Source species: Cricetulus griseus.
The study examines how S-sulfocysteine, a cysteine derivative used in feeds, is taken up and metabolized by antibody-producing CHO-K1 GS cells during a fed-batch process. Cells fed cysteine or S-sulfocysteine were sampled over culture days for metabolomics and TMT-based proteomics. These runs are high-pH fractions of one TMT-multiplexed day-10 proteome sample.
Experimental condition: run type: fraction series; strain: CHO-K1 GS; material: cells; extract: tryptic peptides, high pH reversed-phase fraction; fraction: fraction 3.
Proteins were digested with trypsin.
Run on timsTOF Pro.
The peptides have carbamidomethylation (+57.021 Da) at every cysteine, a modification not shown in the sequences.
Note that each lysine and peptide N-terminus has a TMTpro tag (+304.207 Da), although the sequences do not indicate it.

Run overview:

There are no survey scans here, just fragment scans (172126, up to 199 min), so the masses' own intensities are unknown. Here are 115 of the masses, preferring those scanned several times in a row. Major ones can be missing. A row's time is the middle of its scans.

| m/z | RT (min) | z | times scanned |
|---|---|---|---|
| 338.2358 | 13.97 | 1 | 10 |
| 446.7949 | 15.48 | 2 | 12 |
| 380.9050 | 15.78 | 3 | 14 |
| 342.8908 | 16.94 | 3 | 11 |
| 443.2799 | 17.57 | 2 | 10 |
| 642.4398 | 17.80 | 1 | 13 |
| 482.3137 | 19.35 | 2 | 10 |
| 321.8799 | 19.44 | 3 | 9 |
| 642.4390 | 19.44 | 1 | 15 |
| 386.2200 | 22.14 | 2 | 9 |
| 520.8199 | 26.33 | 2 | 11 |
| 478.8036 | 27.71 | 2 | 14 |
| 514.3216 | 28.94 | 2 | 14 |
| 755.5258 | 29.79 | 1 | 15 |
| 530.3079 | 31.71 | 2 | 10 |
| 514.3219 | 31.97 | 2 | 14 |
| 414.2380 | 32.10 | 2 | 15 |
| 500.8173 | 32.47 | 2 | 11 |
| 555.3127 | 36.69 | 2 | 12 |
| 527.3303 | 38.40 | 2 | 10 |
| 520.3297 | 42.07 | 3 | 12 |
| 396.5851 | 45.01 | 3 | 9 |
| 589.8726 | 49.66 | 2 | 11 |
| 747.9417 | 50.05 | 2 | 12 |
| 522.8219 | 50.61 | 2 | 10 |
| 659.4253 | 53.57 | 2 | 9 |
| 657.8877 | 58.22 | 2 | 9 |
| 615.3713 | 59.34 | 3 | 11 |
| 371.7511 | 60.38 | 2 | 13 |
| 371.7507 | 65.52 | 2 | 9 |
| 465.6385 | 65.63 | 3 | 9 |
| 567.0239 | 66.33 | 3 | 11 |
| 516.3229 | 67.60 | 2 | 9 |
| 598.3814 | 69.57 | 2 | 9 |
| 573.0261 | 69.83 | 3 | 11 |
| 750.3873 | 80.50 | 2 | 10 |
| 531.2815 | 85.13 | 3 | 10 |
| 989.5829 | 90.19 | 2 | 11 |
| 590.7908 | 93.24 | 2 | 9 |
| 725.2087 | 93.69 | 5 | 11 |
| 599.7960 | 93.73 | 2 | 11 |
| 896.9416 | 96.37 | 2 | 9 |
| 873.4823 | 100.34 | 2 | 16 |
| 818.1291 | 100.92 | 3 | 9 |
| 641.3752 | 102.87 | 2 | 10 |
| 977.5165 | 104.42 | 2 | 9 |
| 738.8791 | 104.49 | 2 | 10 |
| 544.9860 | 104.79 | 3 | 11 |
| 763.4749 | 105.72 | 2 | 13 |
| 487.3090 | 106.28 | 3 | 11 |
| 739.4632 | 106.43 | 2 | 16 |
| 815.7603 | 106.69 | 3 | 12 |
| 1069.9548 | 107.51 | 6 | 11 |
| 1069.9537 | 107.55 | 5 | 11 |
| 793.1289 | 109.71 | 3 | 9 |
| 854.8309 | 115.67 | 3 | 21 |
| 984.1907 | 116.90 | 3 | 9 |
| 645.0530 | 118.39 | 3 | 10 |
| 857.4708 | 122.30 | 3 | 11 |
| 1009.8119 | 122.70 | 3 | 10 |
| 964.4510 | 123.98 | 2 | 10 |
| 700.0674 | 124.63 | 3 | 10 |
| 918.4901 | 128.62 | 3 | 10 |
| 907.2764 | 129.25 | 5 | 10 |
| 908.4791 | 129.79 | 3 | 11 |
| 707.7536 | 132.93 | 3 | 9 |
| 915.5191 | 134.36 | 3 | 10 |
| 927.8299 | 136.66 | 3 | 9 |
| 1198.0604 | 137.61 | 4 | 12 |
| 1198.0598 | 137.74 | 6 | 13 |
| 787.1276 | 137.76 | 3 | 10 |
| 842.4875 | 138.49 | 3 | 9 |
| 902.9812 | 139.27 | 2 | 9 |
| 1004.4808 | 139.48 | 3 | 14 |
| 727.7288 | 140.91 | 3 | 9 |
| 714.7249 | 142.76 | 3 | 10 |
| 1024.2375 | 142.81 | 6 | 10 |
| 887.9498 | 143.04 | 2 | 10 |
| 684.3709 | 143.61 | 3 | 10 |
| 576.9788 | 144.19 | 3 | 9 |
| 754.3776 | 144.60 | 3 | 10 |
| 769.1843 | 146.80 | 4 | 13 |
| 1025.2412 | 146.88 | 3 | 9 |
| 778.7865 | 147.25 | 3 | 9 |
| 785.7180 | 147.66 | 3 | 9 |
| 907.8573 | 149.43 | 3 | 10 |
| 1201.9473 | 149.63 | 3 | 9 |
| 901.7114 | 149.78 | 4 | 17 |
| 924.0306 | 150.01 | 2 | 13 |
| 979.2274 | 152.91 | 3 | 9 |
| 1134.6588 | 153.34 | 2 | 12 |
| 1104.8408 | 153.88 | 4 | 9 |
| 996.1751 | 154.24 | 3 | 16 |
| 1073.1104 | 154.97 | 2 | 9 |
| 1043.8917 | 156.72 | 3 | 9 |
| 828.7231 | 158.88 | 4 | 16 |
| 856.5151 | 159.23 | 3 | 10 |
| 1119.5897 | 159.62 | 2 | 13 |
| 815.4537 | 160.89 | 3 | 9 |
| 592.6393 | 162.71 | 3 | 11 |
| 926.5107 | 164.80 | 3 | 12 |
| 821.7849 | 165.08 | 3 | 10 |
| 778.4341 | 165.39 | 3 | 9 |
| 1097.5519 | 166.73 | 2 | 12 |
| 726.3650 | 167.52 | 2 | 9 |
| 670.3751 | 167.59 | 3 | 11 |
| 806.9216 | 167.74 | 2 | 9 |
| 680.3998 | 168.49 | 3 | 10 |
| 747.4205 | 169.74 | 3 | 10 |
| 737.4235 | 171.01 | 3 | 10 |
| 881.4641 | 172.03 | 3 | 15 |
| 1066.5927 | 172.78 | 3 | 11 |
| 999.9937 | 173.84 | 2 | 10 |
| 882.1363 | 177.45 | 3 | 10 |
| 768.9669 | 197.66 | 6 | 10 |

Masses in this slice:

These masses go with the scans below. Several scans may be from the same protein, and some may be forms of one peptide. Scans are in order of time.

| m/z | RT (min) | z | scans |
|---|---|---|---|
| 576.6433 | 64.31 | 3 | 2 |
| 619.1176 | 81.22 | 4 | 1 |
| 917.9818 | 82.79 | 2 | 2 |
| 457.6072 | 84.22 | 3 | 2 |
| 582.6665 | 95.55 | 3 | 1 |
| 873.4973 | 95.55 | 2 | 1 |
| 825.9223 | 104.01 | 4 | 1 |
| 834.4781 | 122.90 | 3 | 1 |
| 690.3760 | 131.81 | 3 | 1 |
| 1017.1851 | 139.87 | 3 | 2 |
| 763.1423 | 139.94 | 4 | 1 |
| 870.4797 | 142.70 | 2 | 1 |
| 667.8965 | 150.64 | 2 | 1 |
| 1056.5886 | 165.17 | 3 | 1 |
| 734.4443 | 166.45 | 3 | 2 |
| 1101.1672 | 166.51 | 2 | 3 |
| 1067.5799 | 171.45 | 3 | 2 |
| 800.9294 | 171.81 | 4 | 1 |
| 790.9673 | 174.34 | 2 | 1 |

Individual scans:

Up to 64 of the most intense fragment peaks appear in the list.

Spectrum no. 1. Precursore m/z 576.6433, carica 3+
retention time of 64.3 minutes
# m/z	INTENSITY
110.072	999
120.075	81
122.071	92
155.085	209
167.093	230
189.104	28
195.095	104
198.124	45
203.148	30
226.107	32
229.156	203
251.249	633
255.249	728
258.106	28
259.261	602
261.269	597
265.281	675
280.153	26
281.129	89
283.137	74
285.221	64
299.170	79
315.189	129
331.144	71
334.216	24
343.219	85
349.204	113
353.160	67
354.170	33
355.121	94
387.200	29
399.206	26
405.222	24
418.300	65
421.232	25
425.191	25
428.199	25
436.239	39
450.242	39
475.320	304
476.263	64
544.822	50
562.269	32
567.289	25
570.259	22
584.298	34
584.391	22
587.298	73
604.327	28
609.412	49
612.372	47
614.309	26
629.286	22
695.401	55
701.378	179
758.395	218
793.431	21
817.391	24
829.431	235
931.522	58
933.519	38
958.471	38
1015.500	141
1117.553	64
Peak labels:
mz,ion
405.222,y3
476.263,y4
604.327,y5
701.378,y6
758.395,y7
829.431,y8
958.471,y9
1015.500,y10
418.300,b1
475.320,b2
612.372,b3
450.242,b6(2+)
587.298,y5-NH3
584.391,a3
258.106,int. GEA
283.137,int. GPQ
331.144,int. QAM
110.072,imm(H)
Best match: LGHTGEAGPQAMVR (confidence 99%)
Protein: Phosphoribosylformylglycinamidine synthase (Pfas, A0A8C2QDY9)

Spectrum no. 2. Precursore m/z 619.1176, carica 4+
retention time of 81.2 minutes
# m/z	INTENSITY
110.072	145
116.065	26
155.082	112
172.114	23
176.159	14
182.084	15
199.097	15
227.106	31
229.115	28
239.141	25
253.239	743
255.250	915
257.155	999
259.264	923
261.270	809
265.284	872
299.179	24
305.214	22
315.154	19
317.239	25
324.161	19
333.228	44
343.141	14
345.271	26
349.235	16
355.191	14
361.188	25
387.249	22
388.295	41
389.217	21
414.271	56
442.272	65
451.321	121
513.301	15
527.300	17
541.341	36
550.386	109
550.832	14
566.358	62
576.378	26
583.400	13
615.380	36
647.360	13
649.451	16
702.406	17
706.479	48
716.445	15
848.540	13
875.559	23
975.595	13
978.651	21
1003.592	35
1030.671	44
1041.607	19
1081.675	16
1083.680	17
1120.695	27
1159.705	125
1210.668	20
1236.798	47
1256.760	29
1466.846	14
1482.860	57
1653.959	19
Peak labels:
mz,ion
451.321,y1
550.386,y2
649.451,y3
706.479,y4
442.272,b1
541.341,b2
1030.671,b4
1159.705,b5
1256.760,b6
1482.860,b8
527.300,b9(3+)
414.271,a1
110.072,imm(H)
305.214,tag ion
Best match: HVGKEPPEPGMGVVK (confidence 90%)
Protein: Phosphoribosylformylglycinamidine synthase (Pfas, A0A8C2QDY9)

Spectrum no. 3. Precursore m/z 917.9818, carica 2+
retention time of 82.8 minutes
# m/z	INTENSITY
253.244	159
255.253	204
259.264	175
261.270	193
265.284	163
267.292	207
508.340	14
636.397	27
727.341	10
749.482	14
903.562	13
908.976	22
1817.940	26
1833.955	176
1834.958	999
Peak labels:
mz,ion
508.340,y2
636.397,y3
749.482,y4
727.341,b3
908.976,precursor-H2O(2+)
1834.958,precursor
Best match: FCDNSSAIQGK (confidence 90%)
Protein: Phosphoribosylformylglycinamidine synthase (Pfas, A0A8C2QDY9)

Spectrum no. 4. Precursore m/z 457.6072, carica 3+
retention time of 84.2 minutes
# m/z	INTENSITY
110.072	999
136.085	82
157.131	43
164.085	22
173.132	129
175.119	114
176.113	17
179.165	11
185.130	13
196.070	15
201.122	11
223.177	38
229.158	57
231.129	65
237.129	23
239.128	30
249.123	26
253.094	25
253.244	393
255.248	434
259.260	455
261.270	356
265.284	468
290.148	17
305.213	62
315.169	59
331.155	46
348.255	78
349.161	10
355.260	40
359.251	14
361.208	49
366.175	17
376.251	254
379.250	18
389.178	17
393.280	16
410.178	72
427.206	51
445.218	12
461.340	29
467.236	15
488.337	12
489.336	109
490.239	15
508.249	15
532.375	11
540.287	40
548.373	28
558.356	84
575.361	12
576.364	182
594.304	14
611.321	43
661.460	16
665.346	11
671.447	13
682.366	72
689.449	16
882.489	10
Peak labels:
mz,ion
175.119,y1
290.148,y2
427.206,y3
540.287,y4
611.321,y5
682.366,y6
882.489,y8
376.251,b1
489.336,b2
576.364,b3
689.449,b4
410.178,y3-NH3
594.304,y5-NH3
665.346,y6-NH3
558.356,b3-H2O
671.447,b4-H2O
348.255,a1
461.340,a2
548.373,a3
661.460,a4
185.130,int. LA
201.122,int. IS
253.094,int. HD
366.175,int. LHD
110.072,imm(H)
305.213,tag ion
Best match: AISLAALHDR (confidence 99%)
Protein: Phosphoribosylformylglycinamidine synthase (Pfas, A0A8C2QDY9)

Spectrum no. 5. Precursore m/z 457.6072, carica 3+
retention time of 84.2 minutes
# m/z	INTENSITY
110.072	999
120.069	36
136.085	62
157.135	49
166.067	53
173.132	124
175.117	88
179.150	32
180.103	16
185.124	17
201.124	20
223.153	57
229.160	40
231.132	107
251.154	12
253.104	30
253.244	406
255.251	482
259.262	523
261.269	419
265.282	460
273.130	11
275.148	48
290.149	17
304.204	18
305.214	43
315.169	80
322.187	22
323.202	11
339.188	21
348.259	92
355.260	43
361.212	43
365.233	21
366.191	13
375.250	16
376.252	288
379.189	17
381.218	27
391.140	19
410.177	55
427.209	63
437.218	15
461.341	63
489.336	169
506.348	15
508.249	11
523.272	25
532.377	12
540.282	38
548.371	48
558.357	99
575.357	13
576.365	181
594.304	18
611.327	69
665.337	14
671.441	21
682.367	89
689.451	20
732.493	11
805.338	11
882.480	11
Same precursor as scan 4 and at about the same time. Recurring here: that scan's b4, y1, y2, y3, y4, y5, y6 and y8.
Peak labels:
mz,ion
175.117,y1
290.149,y2
427.209,y3
540.282,y4
611.327,y5
682.367,y6
882.480,y8
376.252,b1
489.336,b2
576.365,b3
689.451,b4
410.177,y3-NH3
523.272,y4-NH3
594.304,y5-NH3
665.337,y6-NH3
558.357,b3-H2O
671.441,b4-H2O
348.259,a1
461.341,a2
548.371,a3
201.124,int. IS
322.187,int. ALH
437.218,int. ALHD
110.072,imm(H)
305.214,tag ion
Best match: AISLAALHDR (confidence 99%)
Protein: Phosphoribosylformylglycinamidine synthase (Pfas, A0A8C2QDY9)

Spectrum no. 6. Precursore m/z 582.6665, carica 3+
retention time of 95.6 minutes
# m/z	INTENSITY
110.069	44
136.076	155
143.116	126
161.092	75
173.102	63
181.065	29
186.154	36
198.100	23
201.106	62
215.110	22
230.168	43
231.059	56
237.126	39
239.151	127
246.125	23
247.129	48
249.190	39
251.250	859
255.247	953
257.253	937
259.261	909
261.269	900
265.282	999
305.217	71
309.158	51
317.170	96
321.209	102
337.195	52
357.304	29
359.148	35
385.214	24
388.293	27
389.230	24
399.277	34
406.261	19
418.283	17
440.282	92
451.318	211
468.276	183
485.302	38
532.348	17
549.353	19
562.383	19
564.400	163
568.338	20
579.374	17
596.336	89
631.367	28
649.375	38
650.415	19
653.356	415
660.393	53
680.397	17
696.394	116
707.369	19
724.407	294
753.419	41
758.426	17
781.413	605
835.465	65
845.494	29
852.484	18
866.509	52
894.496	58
Peak labels:
mz,ion
451.318,y1
564.400,y2
852.484,y4
468.276,b1
596.336,b2
653.356,b3
781.413,b5
894.496,b6
835.465,y4-NH3
707.369,b4-NH3
440.282,a1
568.338,a2
753.419,a5
136.076,imm(Y)
Best match: YQGAGLQCLK (confidence 99%)
Protein: Phosphoribosylformylglycinamidine synthase (Pfas, A0A8C2QDY9)

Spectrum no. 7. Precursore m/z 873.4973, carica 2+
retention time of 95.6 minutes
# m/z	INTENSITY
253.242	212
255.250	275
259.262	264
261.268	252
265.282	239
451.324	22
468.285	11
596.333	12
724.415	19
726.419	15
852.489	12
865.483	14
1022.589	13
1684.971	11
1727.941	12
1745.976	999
The same neutral mass as scan 6, in a different charge state and at about the same time. Recurring here: scan 6's b1, b2, y1 and y4.
Peak labels:
mz,ion
451.324,y1
852.489,y4
1022.589,y6
468.285,b1
596.333,b2
1745.976,precursor
Best match: YQGAGLQCLK (confidence 90%)
Protein: Phosphoribosylformylglycinamidine synthase (Pfas, A0A8C2QDY9)

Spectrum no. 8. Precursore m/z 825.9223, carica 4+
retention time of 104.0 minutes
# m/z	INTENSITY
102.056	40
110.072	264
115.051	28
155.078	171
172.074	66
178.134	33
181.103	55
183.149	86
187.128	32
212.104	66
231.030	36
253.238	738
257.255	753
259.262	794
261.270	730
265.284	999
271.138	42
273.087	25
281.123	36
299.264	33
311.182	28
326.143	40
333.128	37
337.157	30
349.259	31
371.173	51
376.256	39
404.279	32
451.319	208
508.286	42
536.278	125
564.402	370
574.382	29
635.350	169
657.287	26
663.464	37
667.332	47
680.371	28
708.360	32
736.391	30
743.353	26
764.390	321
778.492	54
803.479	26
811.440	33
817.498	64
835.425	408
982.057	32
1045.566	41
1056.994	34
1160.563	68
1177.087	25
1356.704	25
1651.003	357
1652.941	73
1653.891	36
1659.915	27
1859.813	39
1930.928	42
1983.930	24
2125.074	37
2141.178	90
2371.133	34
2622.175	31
Peak labels:
mz,ion
451.319,y1
564.402,y2
663.464,y3
667.332,y24(4+)
376.256,b1
536.278,b2
635.350,b3
764.390,b4
835.425,b5
1160.563,b9
817.498,y5-NH3
508.286,a2
736.391,a4
212.104,int. PGG
271.138,int. GNV
326.143,int. PGGN
371.173,int. PIC
102.056,imm(E)
110.072,imm(H)
Best match: ACVEAPGGNPICSLHDQGAGGNGNVLK (confidence 90%)
Protein: Phosphoribosylformylglycinamidine synthase (Pfas, A0A8C2QDY9)

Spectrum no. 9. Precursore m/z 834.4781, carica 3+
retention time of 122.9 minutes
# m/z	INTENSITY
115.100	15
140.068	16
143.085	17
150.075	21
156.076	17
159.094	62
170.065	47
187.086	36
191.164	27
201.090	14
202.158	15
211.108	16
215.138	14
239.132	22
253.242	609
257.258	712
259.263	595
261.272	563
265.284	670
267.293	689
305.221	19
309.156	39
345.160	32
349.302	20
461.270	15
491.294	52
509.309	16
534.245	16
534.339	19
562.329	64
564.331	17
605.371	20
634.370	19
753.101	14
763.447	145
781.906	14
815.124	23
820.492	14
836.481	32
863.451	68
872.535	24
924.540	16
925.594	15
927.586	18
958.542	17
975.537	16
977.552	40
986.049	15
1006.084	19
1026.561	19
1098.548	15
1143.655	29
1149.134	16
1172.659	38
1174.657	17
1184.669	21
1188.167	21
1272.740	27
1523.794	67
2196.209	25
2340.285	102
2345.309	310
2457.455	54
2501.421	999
Peak labels:
mz,ion
1272.740,y5
763.447,y8(2+)
1006.084,y13(2+)
491.294,b1
562.329,b2
863.451,b5
958.542,b6-H2O
534.339,a2
605.371,a3
2501.421,precursor
159.094,imm(W)
Best match: WAAETLPGVEEMKK (confidence 90%)
Protein: Phosphoribosylformylglycinamidine synthase (Pfas, A0A8C2QDY9)

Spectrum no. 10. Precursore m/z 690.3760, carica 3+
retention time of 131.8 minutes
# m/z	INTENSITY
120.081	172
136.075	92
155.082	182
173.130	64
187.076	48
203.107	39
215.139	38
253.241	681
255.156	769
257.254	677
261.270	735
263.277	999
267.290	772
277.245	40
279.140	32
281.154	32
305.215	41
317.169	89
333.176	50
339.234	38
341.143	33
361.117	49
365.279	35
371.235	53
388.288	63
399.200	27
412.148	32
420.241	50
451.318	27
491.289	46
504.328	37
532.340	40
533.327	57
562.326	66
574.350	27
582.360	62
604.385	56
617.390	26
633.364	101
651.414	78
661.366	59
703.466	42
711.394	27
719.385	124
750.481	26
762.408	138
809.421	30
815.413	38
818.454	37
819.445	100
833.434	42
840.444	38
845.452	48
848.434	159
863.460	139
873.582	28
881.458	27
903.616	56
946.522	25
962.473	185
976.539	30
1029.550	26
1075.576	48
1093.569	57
Against scan 9, the neutral mass is about 432.31 Da lighter. Shared peaks include that scan's b1, b2 and b5. Moved by the same mass: scan 9's y5 to 840.444 (y4 here).
Peak labels:
mz,ion
451.318,y1
582.360,y2
711.394,y3
840.444,y4
1093.569,y7
491.289,b1
562.326,b2
633.364,b3
762.408,b4
863.460,b5
976.539,b6
1075.576,y7-H2O
845.452,b5-H2O
305.215,tag ion
Best match: WAAETLPGVEEMK (confidence 90%)
Protein: Phosphoribosylformylglycinamidine synthase (Pfas, A0A8C2QDY9)

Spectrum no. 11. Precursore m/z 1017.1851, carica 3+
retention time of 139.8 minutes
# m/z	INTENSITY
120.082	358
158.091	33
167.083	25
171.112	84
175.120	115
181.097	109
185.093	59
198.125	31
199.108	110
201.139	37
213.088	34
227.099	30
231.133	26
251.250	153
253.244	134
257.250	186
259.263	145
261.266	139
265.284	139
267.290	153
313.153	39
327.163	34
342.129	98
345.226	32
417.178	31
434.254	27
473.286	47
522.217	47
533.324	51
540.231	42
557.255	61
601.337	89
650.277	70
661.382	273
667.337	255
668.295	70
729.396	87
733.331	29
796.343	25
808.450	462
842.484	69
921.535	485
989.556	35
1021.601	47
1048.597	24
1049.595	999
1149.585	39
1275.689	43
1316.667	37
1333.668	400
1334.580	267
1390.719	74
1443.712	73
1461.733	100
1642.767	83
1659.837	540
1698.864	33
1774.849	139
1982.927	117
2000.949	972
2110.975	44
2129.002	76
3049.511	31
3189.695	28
Peak labels:
mz,ion
175.120,y1
345.226,y3
473.286,y4
601.337,y5
729.396,y6
842.484,y7
989.556,y8
1149.585,y9
1333.668,y11
667.337,y11(2+)
1461.733,y12
1659.837,y14
1774.849,y15
2000.949,y17
2129.002,y18
434.254,b1
533.324,b2
661.382,b3
808.450,b4
921.535,b5
1049.595,b6
1275.689,b8
1390.719,b9
158.091,y1-NH3
1443.712,y12-H2O
1982.927,y17-H2O
2110.975,y18-H2O
1698.864,b12-H2O
1021.601,a6
167.083,int. PS-H2O
171.112,int. GL
181.097,int. PT-H2O
185.093,int. PS
199.108,int. PT
213.088,int. DP
313.153,int. QPS
342.129,int. PED
540.231,int. PEDPT
733.331,int. PSCFLQ
120.082,imm(F)
Best match: EVQFLQPEDPTQPSCFLQQQGLR (confidence 99%)
Protein: Phosphoribosylformylglycinamidine synthase (Pfas, A0A8C2QDY9)

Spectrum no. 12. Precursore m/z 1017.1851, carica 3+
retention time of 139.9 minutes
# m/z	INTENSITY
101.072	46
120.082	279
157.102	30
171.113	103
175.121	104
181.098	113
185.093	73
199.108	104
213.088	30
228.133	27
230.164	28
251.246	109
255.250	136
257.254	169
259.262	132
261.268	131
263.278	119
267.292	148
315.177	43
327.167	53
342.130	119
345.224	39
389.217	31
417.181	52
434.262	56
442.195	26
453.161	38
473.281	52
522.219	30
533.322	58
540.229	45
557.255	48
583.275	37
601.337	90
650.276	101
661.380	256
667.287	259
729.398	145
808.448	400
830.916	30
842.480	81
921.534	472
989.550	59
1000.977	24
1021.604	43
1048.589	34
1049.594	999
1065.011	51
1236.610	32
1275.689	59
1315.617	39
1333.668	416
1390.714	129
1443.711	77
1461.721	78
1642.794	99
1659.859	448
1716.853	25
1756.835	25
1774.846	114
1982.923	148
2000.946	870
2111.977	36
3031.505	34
Same precursor as scan 11 and at about the same time. Recurring here: that scan's y5, y6, y7, y8, y11, y12, y15 and y17.
Peak labels:
mz,ion
175.121,y1
345.224,y3
473.281,y4
601.337,y5
729.398,y6
842.480,y7
989.550,y8
1236.610,y10
1333.668,y11
1461.721,y12
1774.846,y15
2000.946,y17
1000.977,y17(2+)
1065.011,y18(2+)
533.322,b2
661.380,b3
808.448,b4
921.534,b5
1049.594,b6
1275.689,b8
1390.714,b9
1716.853,b12
1443.711,y12-H2O
1642.794,y14-NH3
1756.835,y15-H2O
1982.923,y17-H2O
2111.977,y18-NH3
1021.604,a6
171.113,int. GL
181.098,int. PT-H2O
185.093,int. PS
199.108,int. PT
213.088,int. DP
228.133,int. VQ
327.167,int. PTQ
342.130,int. PED
389.217,int. QFL
442.195,int. DPTQ
540.229,int. PEDPT
101.072,imm(Q)
120.082,imm(F)
Best match: EVQFLQPEDPTQPSCFLQQQGLR (confidence 99%)
Protein: Phosphoribosylformylglycinamidine synthase (Pfas, A0A8C2QDY9)

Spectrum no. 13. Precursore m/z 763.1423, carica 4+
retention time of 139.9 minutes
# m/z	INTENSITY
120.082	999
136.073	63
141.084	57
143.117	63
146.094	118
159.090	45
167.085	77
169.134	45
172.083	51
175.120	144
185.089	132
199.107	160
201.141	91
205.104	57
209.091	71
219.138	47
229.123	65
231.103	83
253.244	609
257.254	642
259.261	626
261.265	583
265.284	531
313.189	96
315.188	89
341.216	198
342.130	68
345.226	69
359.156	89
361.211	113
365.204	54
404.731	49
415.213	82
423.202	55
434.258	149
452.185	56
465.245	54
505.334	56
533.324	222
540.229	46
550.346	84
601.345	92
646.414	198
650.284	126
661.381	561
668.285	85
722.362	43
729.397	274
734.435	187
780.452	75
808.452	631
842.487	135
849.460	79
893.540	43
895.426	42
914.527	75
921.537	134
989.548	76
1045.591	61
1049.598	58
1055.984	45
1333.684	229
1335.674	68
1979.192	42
The same neutral mass as scan 11, at another charge and at about the same time. Recurring here: scan 11's b6, y1, y3, y5, y6, y7, y8 and y11.
Peak labels:
mz,ion
175.120,y1
345.226,y3
601.345,y5
729.397,y6
365.204,y6(2+)
842.487,y7
989.548,y8
1333.684,y11
434.258,b1
533.324,b2
661.381,b3
808.452,b4
921.537,b5
1049.598,b6
722.362,y12-H2O(2+)
1055.984,y18-H2O(2+)
505.334,a2
893.540,a5
342.130,int. PED
540.229,int. PEDPT
668.285,int. PEDPTQ
120.082,imm(F)
Best match: EVQFLQPEDPTQPSCFLQQQGLR (confidence 99%)
Protein: Phosphoribosylformylglycinamidine synthase (Pfas, A0A8C2QDY9)

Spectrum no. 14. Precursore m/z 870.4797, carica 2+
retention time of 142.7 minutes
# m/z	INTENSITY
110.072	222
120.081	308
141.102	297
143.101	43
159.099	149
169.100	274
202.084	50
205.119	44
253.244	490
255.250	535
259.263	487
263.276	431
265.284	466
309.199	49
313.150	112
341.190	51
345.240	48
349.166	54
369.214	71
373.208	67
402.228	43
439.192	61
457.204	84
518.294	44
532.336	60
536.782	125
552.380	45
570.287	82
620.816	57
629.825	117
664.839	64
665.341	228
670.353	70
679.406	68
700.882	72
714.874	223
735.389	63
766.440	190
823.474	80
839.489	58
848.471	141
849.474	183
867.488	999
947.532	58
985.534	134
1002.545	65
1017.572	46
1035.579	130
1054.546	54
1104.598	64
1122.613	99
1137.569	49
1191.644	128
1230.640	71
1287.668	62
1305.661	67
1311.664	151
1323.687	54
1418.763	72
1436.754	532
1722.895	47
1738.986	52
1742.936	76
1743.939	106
Peak labels:
mz,ion
205.119,y2
532.336,b2
679.406,b3
766.440,b4
867.488,b5
1035.579,b7
1122.613,b8
1323.687,b10
1436.754,b11
849.474,b5-H2O
947.532,b6-NH3
1017.572,b7-H2O
1104.598,b8-H2O
1191.644,b9-H2O
1305.661,b10-H2O
1418.763,b11-H2O
839.489,a5
457.204,int. PASSN
570.287,int. PASSNI
120.081,imm(F)
Best match: LNFSTPASSNIVSV (confidence 99%)
Protein: Phosphoribosylformylglycinamidine synthase (Pfas, A0A8C2QDY9)

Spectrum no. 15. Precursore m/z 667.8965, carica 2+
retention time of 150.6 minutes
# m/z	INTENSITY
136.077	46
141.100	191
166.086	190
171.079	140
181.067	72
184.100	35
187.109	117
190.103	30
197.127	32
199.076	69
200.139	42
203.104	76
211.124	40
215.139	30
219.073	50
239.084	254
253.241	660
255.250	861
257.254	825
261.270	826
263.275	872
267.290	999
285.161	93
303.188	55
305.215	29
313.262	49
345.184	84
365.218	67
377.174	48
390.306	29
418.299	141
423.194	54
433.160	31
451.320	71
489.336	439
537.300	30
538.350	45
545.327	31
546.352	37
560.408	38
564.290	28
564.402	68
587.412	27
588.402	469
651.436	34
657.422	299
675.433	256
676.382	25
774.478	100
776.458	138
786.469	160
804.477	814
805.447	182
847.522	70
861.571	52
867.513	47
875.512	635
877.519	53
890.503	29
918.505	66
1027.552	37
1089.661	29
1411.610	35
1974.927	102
Peak labels:
mz,ion
418.299,b1
489.336,b2
588.402,b3
675.433,b4
804.477,b5
875.512,b6
1089.661,b8
657.422,b4-H2O
786.469,b5-H2O
390.306,a1
560.408,a3
847.522,a6
305.215,tag ion
Best match: LAVSEALTNL (confidence 99%)
Protein: Phosphoribosylformylglycinamidine synthase (Pfas, A0A8C2QDY9)

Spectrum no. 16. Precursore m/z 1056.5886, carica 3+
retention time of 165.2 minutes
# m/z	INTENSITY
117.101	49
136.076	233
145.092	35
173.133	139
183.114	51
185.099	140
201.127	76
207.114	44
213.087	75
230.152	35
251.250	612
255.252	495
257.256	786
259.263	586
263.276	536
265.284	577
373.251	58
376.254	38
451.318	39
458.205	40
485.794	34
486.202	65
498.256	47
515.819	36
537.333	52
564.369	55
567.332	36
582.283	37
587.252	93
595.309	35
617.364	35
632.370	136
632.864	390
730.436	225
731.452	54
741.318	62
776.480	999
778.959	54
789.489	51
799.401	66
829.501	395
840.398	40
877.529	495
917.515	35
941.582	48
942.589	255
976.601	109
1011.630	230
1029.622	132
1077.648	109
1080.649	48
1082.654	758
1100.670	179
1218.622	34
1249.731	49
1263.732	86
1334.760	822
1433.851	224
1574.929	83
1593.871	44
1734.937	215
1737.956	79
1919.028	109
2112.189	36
Peak labels:
mz,ion
451.318,y1
776.480,y4
877.529,y5
976.601,y6
1077.648,y7
1249.731,y9
1734.937,y13
917.515,y14(2+)
376.254,b1
617.364,b4
730.436,b5
829.501,b6
942.589,b7
1029.622,b8
1100.670,b9
1263.732,b10
1334.760,b11
1433.851,b12
1593.871,b13
1919.028,b16
778.959,y12-H2O(2+)
1011.630,b8-H2O
1082.654,b9-H2O
213.087,int. PD
486.202,int. CPDI
498.256,int. PDITA
136.076,imm(Y)
Best match: APGSLVISAYAVCPDITATVTPDLK (confidence 99%)
Protein: Phosphoribosylformylglycinamidine synthase (Pfas, A0A8C2QDY9)

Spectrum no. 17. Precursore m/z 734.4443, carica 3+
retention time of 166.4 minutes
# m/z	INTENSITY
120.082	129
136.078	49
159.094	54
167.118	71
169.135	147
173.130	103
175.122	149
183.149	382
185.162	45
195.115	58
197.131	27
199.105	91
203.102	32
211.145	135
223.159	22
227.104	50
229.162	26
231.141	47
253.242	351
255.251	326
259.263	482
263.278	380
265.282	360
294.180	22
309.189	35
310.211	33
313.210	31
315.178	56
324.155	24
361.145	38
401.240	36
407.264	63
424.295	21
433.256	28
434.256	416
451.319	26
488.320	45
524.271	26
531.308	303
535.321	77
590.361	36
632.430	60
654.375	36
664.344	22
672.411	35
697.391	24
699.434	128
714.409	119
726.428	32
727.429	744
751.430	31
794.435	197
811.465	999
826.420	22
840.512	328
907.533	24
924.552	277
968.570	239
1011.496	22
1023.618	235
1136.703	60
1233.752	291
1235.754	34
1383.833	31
Peak labels:
mz,ion
488.320,y4
714.409,y6
811.465,y7
924.552,y8
1023.618,y9
1136.703,y10
1233.752,y11
434.256,b1
531.308,b2
727.429,b4
840.512,b5
968.570,b6
697.391,y6-NH3
794.435,y7-NH3
672.411,y12-H2O(2+)
699.434,a4
183.149,int. PL-CO
211.145,int. PL
227.104,int. PE
294.180,int. PPV
310.211,int. PVL
324.155,int. PPE
407.264,int. PPVL
524.271,int. PPELS
535.321,int. PPVLQ
Best match: EPPVLQPLVLPPELSIR (confidence 99%)
Protein: Phosphoribosylformylglycinamidine synthase (Pfas, A0A8C2QDY9)

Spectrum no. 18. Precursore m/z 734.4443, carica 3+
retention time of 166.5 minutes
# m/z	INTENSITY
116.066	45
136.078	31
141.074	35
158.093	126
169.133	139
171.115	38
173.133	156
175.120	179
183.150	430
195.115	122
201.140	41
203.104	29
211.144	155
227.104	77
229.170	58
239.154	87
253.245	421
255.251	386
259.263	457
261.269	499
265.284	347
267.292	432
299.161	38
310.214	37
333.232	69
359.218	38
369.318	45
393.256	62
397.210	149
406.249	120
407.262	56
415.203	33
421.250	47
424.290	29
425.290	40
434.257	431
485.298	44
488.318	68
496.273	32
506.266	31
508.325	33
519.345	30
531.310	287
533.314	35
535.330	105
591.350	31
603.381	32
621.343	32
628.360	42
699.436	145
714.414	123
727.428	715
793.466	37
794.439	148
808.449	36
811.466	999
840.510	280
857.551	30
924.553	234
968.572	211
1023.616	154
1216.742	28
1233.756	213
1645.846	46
The same precursor as scan 17 and at about the same time. Shared peaks include scan 17's b5, b6, y4, y6, y7, y8, y9 and y11.
Peak labels:
mz,ion
175.120,y1
488.318,y4
714.414,y6
811.466,y7
924.553,y8
1023.616,y9
1233.756,y11
434.257,b1
531.310,b2
628.360,b3
727.428,b4
840.510,b5
968.572,b6
158.093,y1-NH3
793.466,y7-H2O
794.439,y7-NH3
1216.742,y11-NH3
699.436,a4
183.150,int. PL-CO
211.144,int. PL
227.104,int. PE
310.214,int. PVL
407.262,int. PPVL
Best match: EPPVLQPLVLPPELSIR (confidence 99%)
Protein: Phosphoribosylformylglycinamidine synthase (Pfas, A0A8C2QDY9)

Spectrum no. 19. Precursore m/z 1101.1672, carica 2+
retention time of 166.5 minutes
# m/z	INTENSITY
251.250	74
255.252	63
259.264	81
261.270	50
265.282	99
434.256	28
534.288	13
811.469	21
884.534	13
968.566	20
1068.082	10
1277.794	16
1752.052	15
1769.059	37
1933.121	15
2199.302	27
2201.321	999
Same neutral mass as scan 17, at another charge and at about the same time. Recurring here: that scan's b1, b6 and y7.
Peak labels:
mz,ion
811.469,y7
884.534,y16(2+)
434.256,b1
968.566,b6
1277.794,b9
2201.321,precursor
Best match: EPPVLQPLVLPPELSIR (confidence 90%)
Protein: Phosphoribosylformylglycinamidine synthase (Pfas, A0A8C2QDY9)

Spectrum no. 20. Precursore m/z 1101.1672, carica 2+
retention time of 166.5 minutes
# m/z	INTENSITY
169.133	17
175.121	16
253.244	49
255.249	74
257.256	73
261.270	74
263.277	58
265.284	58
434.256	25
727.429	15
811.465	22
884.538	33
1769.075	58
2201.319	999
The same precursor as scan 19 and at about the same time. Recurring here: scan 19's b1, y7 and y16(2+).
Peak labels:
mz,ion
175.121,y1
811.465,y7
884.538,y16(2+)
434.256,b1
727.429,b4
2201.319,precursor
Best match: EPPVLQPLVLPPELSIR (confidence 90%)
Protein: Phosphoribosylformylglycinamidine synthase (Pfas, A0A8C2QDY9)

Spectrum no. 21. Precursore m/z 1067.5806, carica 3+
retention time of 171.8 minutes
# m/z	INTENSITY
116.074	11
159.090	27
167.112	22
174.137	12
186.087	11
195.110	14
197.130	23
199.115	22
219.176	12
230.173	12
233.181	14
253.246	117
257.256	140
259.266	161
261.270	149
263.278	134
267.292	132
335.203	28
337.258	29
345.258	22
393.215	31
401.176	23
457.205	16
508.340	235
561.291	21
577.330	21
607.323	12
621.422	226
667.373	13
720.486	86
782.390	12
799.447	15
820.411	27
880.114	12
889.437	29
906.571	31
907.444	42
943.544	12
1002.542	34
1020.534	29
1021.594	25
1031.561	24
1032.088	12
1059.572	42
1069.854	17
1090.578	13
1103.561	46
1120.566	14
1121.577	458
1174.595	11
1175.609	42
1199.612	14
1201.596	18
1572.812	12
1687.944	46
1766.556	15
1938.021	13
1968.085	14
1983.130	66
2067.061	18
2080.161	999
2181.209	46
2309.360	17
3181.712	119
Peak labels:
mz,ion
508.340,y2
621.422,y3
720.486,y4
906.571,y5
1021.594,y6
1687.944,y12
943.544,y14(2+)
1983.130,y15
2080.161,y16
2181.209,y17
577.330,b3
820.411,b6
907.444,b7
1020.534,b8
1121.577,b9
1938.021,b17
2067.061,b18
1031.561,y16-H2O(2+)
1032.088,y16-NH3(2+)
889.437,b7-H2O
1103.561,b9-H2O
1201.596,b10-NH3
186.087,int. GQ
197.130,int. PV
393.215,int. TPPP
159.090,imm(W)
Best match: SGQGDASLTPPPTPVDLELDWVLGK (confidence 99%)
Protein: Phosphoribosylformylglycinamidine synthase (Pfas, A0A8C2QDY9)

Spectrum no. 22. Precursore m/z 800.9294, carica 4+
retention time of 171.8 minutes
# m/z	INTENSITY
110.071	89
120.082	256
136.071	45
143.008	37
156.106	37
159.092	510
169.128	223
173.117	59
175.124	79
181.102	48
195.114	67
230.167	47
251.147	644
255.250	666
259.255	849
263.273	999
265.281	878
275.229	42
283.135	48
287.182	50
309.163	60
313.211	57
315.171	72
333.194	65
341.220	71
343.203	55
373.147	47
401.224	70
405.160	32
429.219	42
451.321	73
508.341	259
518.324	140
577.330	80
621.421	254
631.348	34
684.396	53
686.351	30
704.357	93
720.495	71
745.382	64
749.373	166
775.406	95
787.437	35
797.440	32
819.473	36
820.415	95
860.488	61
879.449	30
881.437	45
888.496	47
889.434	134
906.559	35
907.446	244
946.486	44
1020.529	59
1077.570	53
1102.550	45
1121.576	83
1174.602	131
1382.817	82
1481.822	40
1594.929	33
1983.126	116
Same neutral mass as scan 21, at another charge and at about the same time. Shared peaks include scan 21's b6, b7, b8, b9, y2, y3, y4 and y15.
Peak labels:
mz,ion
451.321,y1
508.341,y2
621.421,y3
720.495,y4
1983.126,y15
577.330,b3
749.373,b5
820.415,b6
907.446,b7
1020.529,b8
1121.576,b9
787.437,y11-NH3(2+)
889.434,b7-H2O
879.449,a7
159.092,imm(W)
Best match: SGQGDASLTPPPTPVDLELDWVLGK (confidence 90%)
Protein: Phosphoribosylformylglycinamidine synthase (Pfas, A0A8C2QDY9)

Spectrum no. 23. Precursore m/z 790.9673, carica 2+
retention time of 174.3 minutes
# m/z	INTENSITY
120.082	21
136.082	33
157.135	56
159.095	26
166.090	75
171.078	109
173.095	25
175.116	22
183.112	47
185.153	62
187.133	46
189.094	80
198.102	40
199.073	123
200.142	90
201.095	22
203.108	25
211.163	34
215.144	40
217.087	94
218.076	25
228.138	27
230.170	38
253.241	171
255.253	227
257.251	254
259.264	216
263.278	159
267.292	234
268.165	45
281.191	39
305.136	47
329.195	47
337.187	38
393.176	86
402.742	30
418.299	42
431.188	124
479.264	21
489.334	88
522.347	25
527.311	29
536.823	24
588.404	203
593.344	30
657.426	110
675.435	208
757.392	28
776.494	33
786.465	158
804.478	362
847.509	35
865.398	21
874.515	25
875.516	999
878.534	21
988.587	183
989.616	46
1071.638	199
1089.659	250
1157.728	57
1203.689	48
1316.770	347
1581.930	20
Relative to scan 15, this peptide measures about 246.14 Da heavier. Shared peaks include that scan's b1, b2, b3, b4, b5, b6 and b8.
Peak labels:
mz,ion
418.299,b1
489.334,b2
588.404,b3
675.435,b4
804.478,b5
875.516,b6
1089.659,b8
1203.689,b9
1316.770,b10
657.426,b4-H2O
786.465,b5-H2O
1071.638,b8-H2O
120.082,imm(F)
Best match: LAVSEALTNLVF (confidence 99%)
Protein: Phosphoribosylformylglycinamidine synthase (Pfas, A0A8C2QDY9)

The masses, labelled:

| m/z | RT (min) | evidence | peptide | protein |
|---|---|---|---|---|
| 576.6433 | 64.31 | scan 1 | LGHTGEAGPQAMVR | Pfas |
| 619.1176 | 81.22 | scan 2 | HVGKEPPEPGMGVVK | Pfas |
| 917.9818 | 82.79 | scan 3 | FCDNSSAIQGK | Pfas |
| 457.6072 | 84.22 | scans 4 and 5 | AISLAALHDR | Pfas |
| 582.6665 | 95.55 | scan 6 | YQGAGLQCLK | Pfas |
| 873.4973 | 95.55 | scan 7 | YQGAGLQCLK | Pfas |
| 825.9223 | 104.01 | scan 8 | ACVEAPGGNPICSLHDQGAGGNGNVLK | Pfas |
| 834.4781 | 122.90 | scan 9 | WAAETLPGVEEMKK | Pfas |
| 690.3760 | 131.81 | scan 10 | WAAETLPGVEEMK | Pfas |
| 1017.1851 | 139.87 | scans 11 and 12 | EVQFLQPEDPTQPSCFLQQQGLR | Pfas |
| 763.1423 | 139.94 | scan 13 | EVQFLQPEDPTQPSCFLQQQGLR | Pfas |
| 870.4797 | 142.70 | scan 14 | LNFSTPASSNIVSV | Pfas |
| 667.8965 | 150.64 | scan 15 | LAVSEALTNL | Pfas |
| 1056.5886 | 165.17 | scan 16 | APGSLVISAYAVCPDITATVTPDLK | Pfas |
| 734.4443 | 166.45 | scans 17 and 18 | EPPVLQPLVLPPELSIR | Pfas |
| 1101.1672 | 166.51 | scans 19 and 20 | EPPVLQPLVLPPELSIR | Pfas |
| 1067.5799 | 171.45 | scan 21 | SGQGDASLTPPPTPVDLELDWVLGK | Pfas |
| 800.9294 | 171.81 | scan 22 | SGQGDASLTPPPTPVDLELDWVLGK | Pfas |
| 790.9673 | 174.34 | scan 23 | LAVSEALTNLVF | Pfas |

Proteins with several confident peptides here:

- Scans 1, 2, 3, 4, 5, 6, 7, 8, 9, 10, 11, 12, 13, 14, 15, 16, 17, 18, 19, 20, 21, 22 and 23: 15 peptides of Phosphoribosylformylglycinamidine synthase (Pfas, A0A8C2QDY9). These scans cover residues 46-59, 94-107, 139-148, 269-302, 437-451, 501-527, 611-635, 646-662, 742-753, 819-843 and 968-991 of its 1338 residues.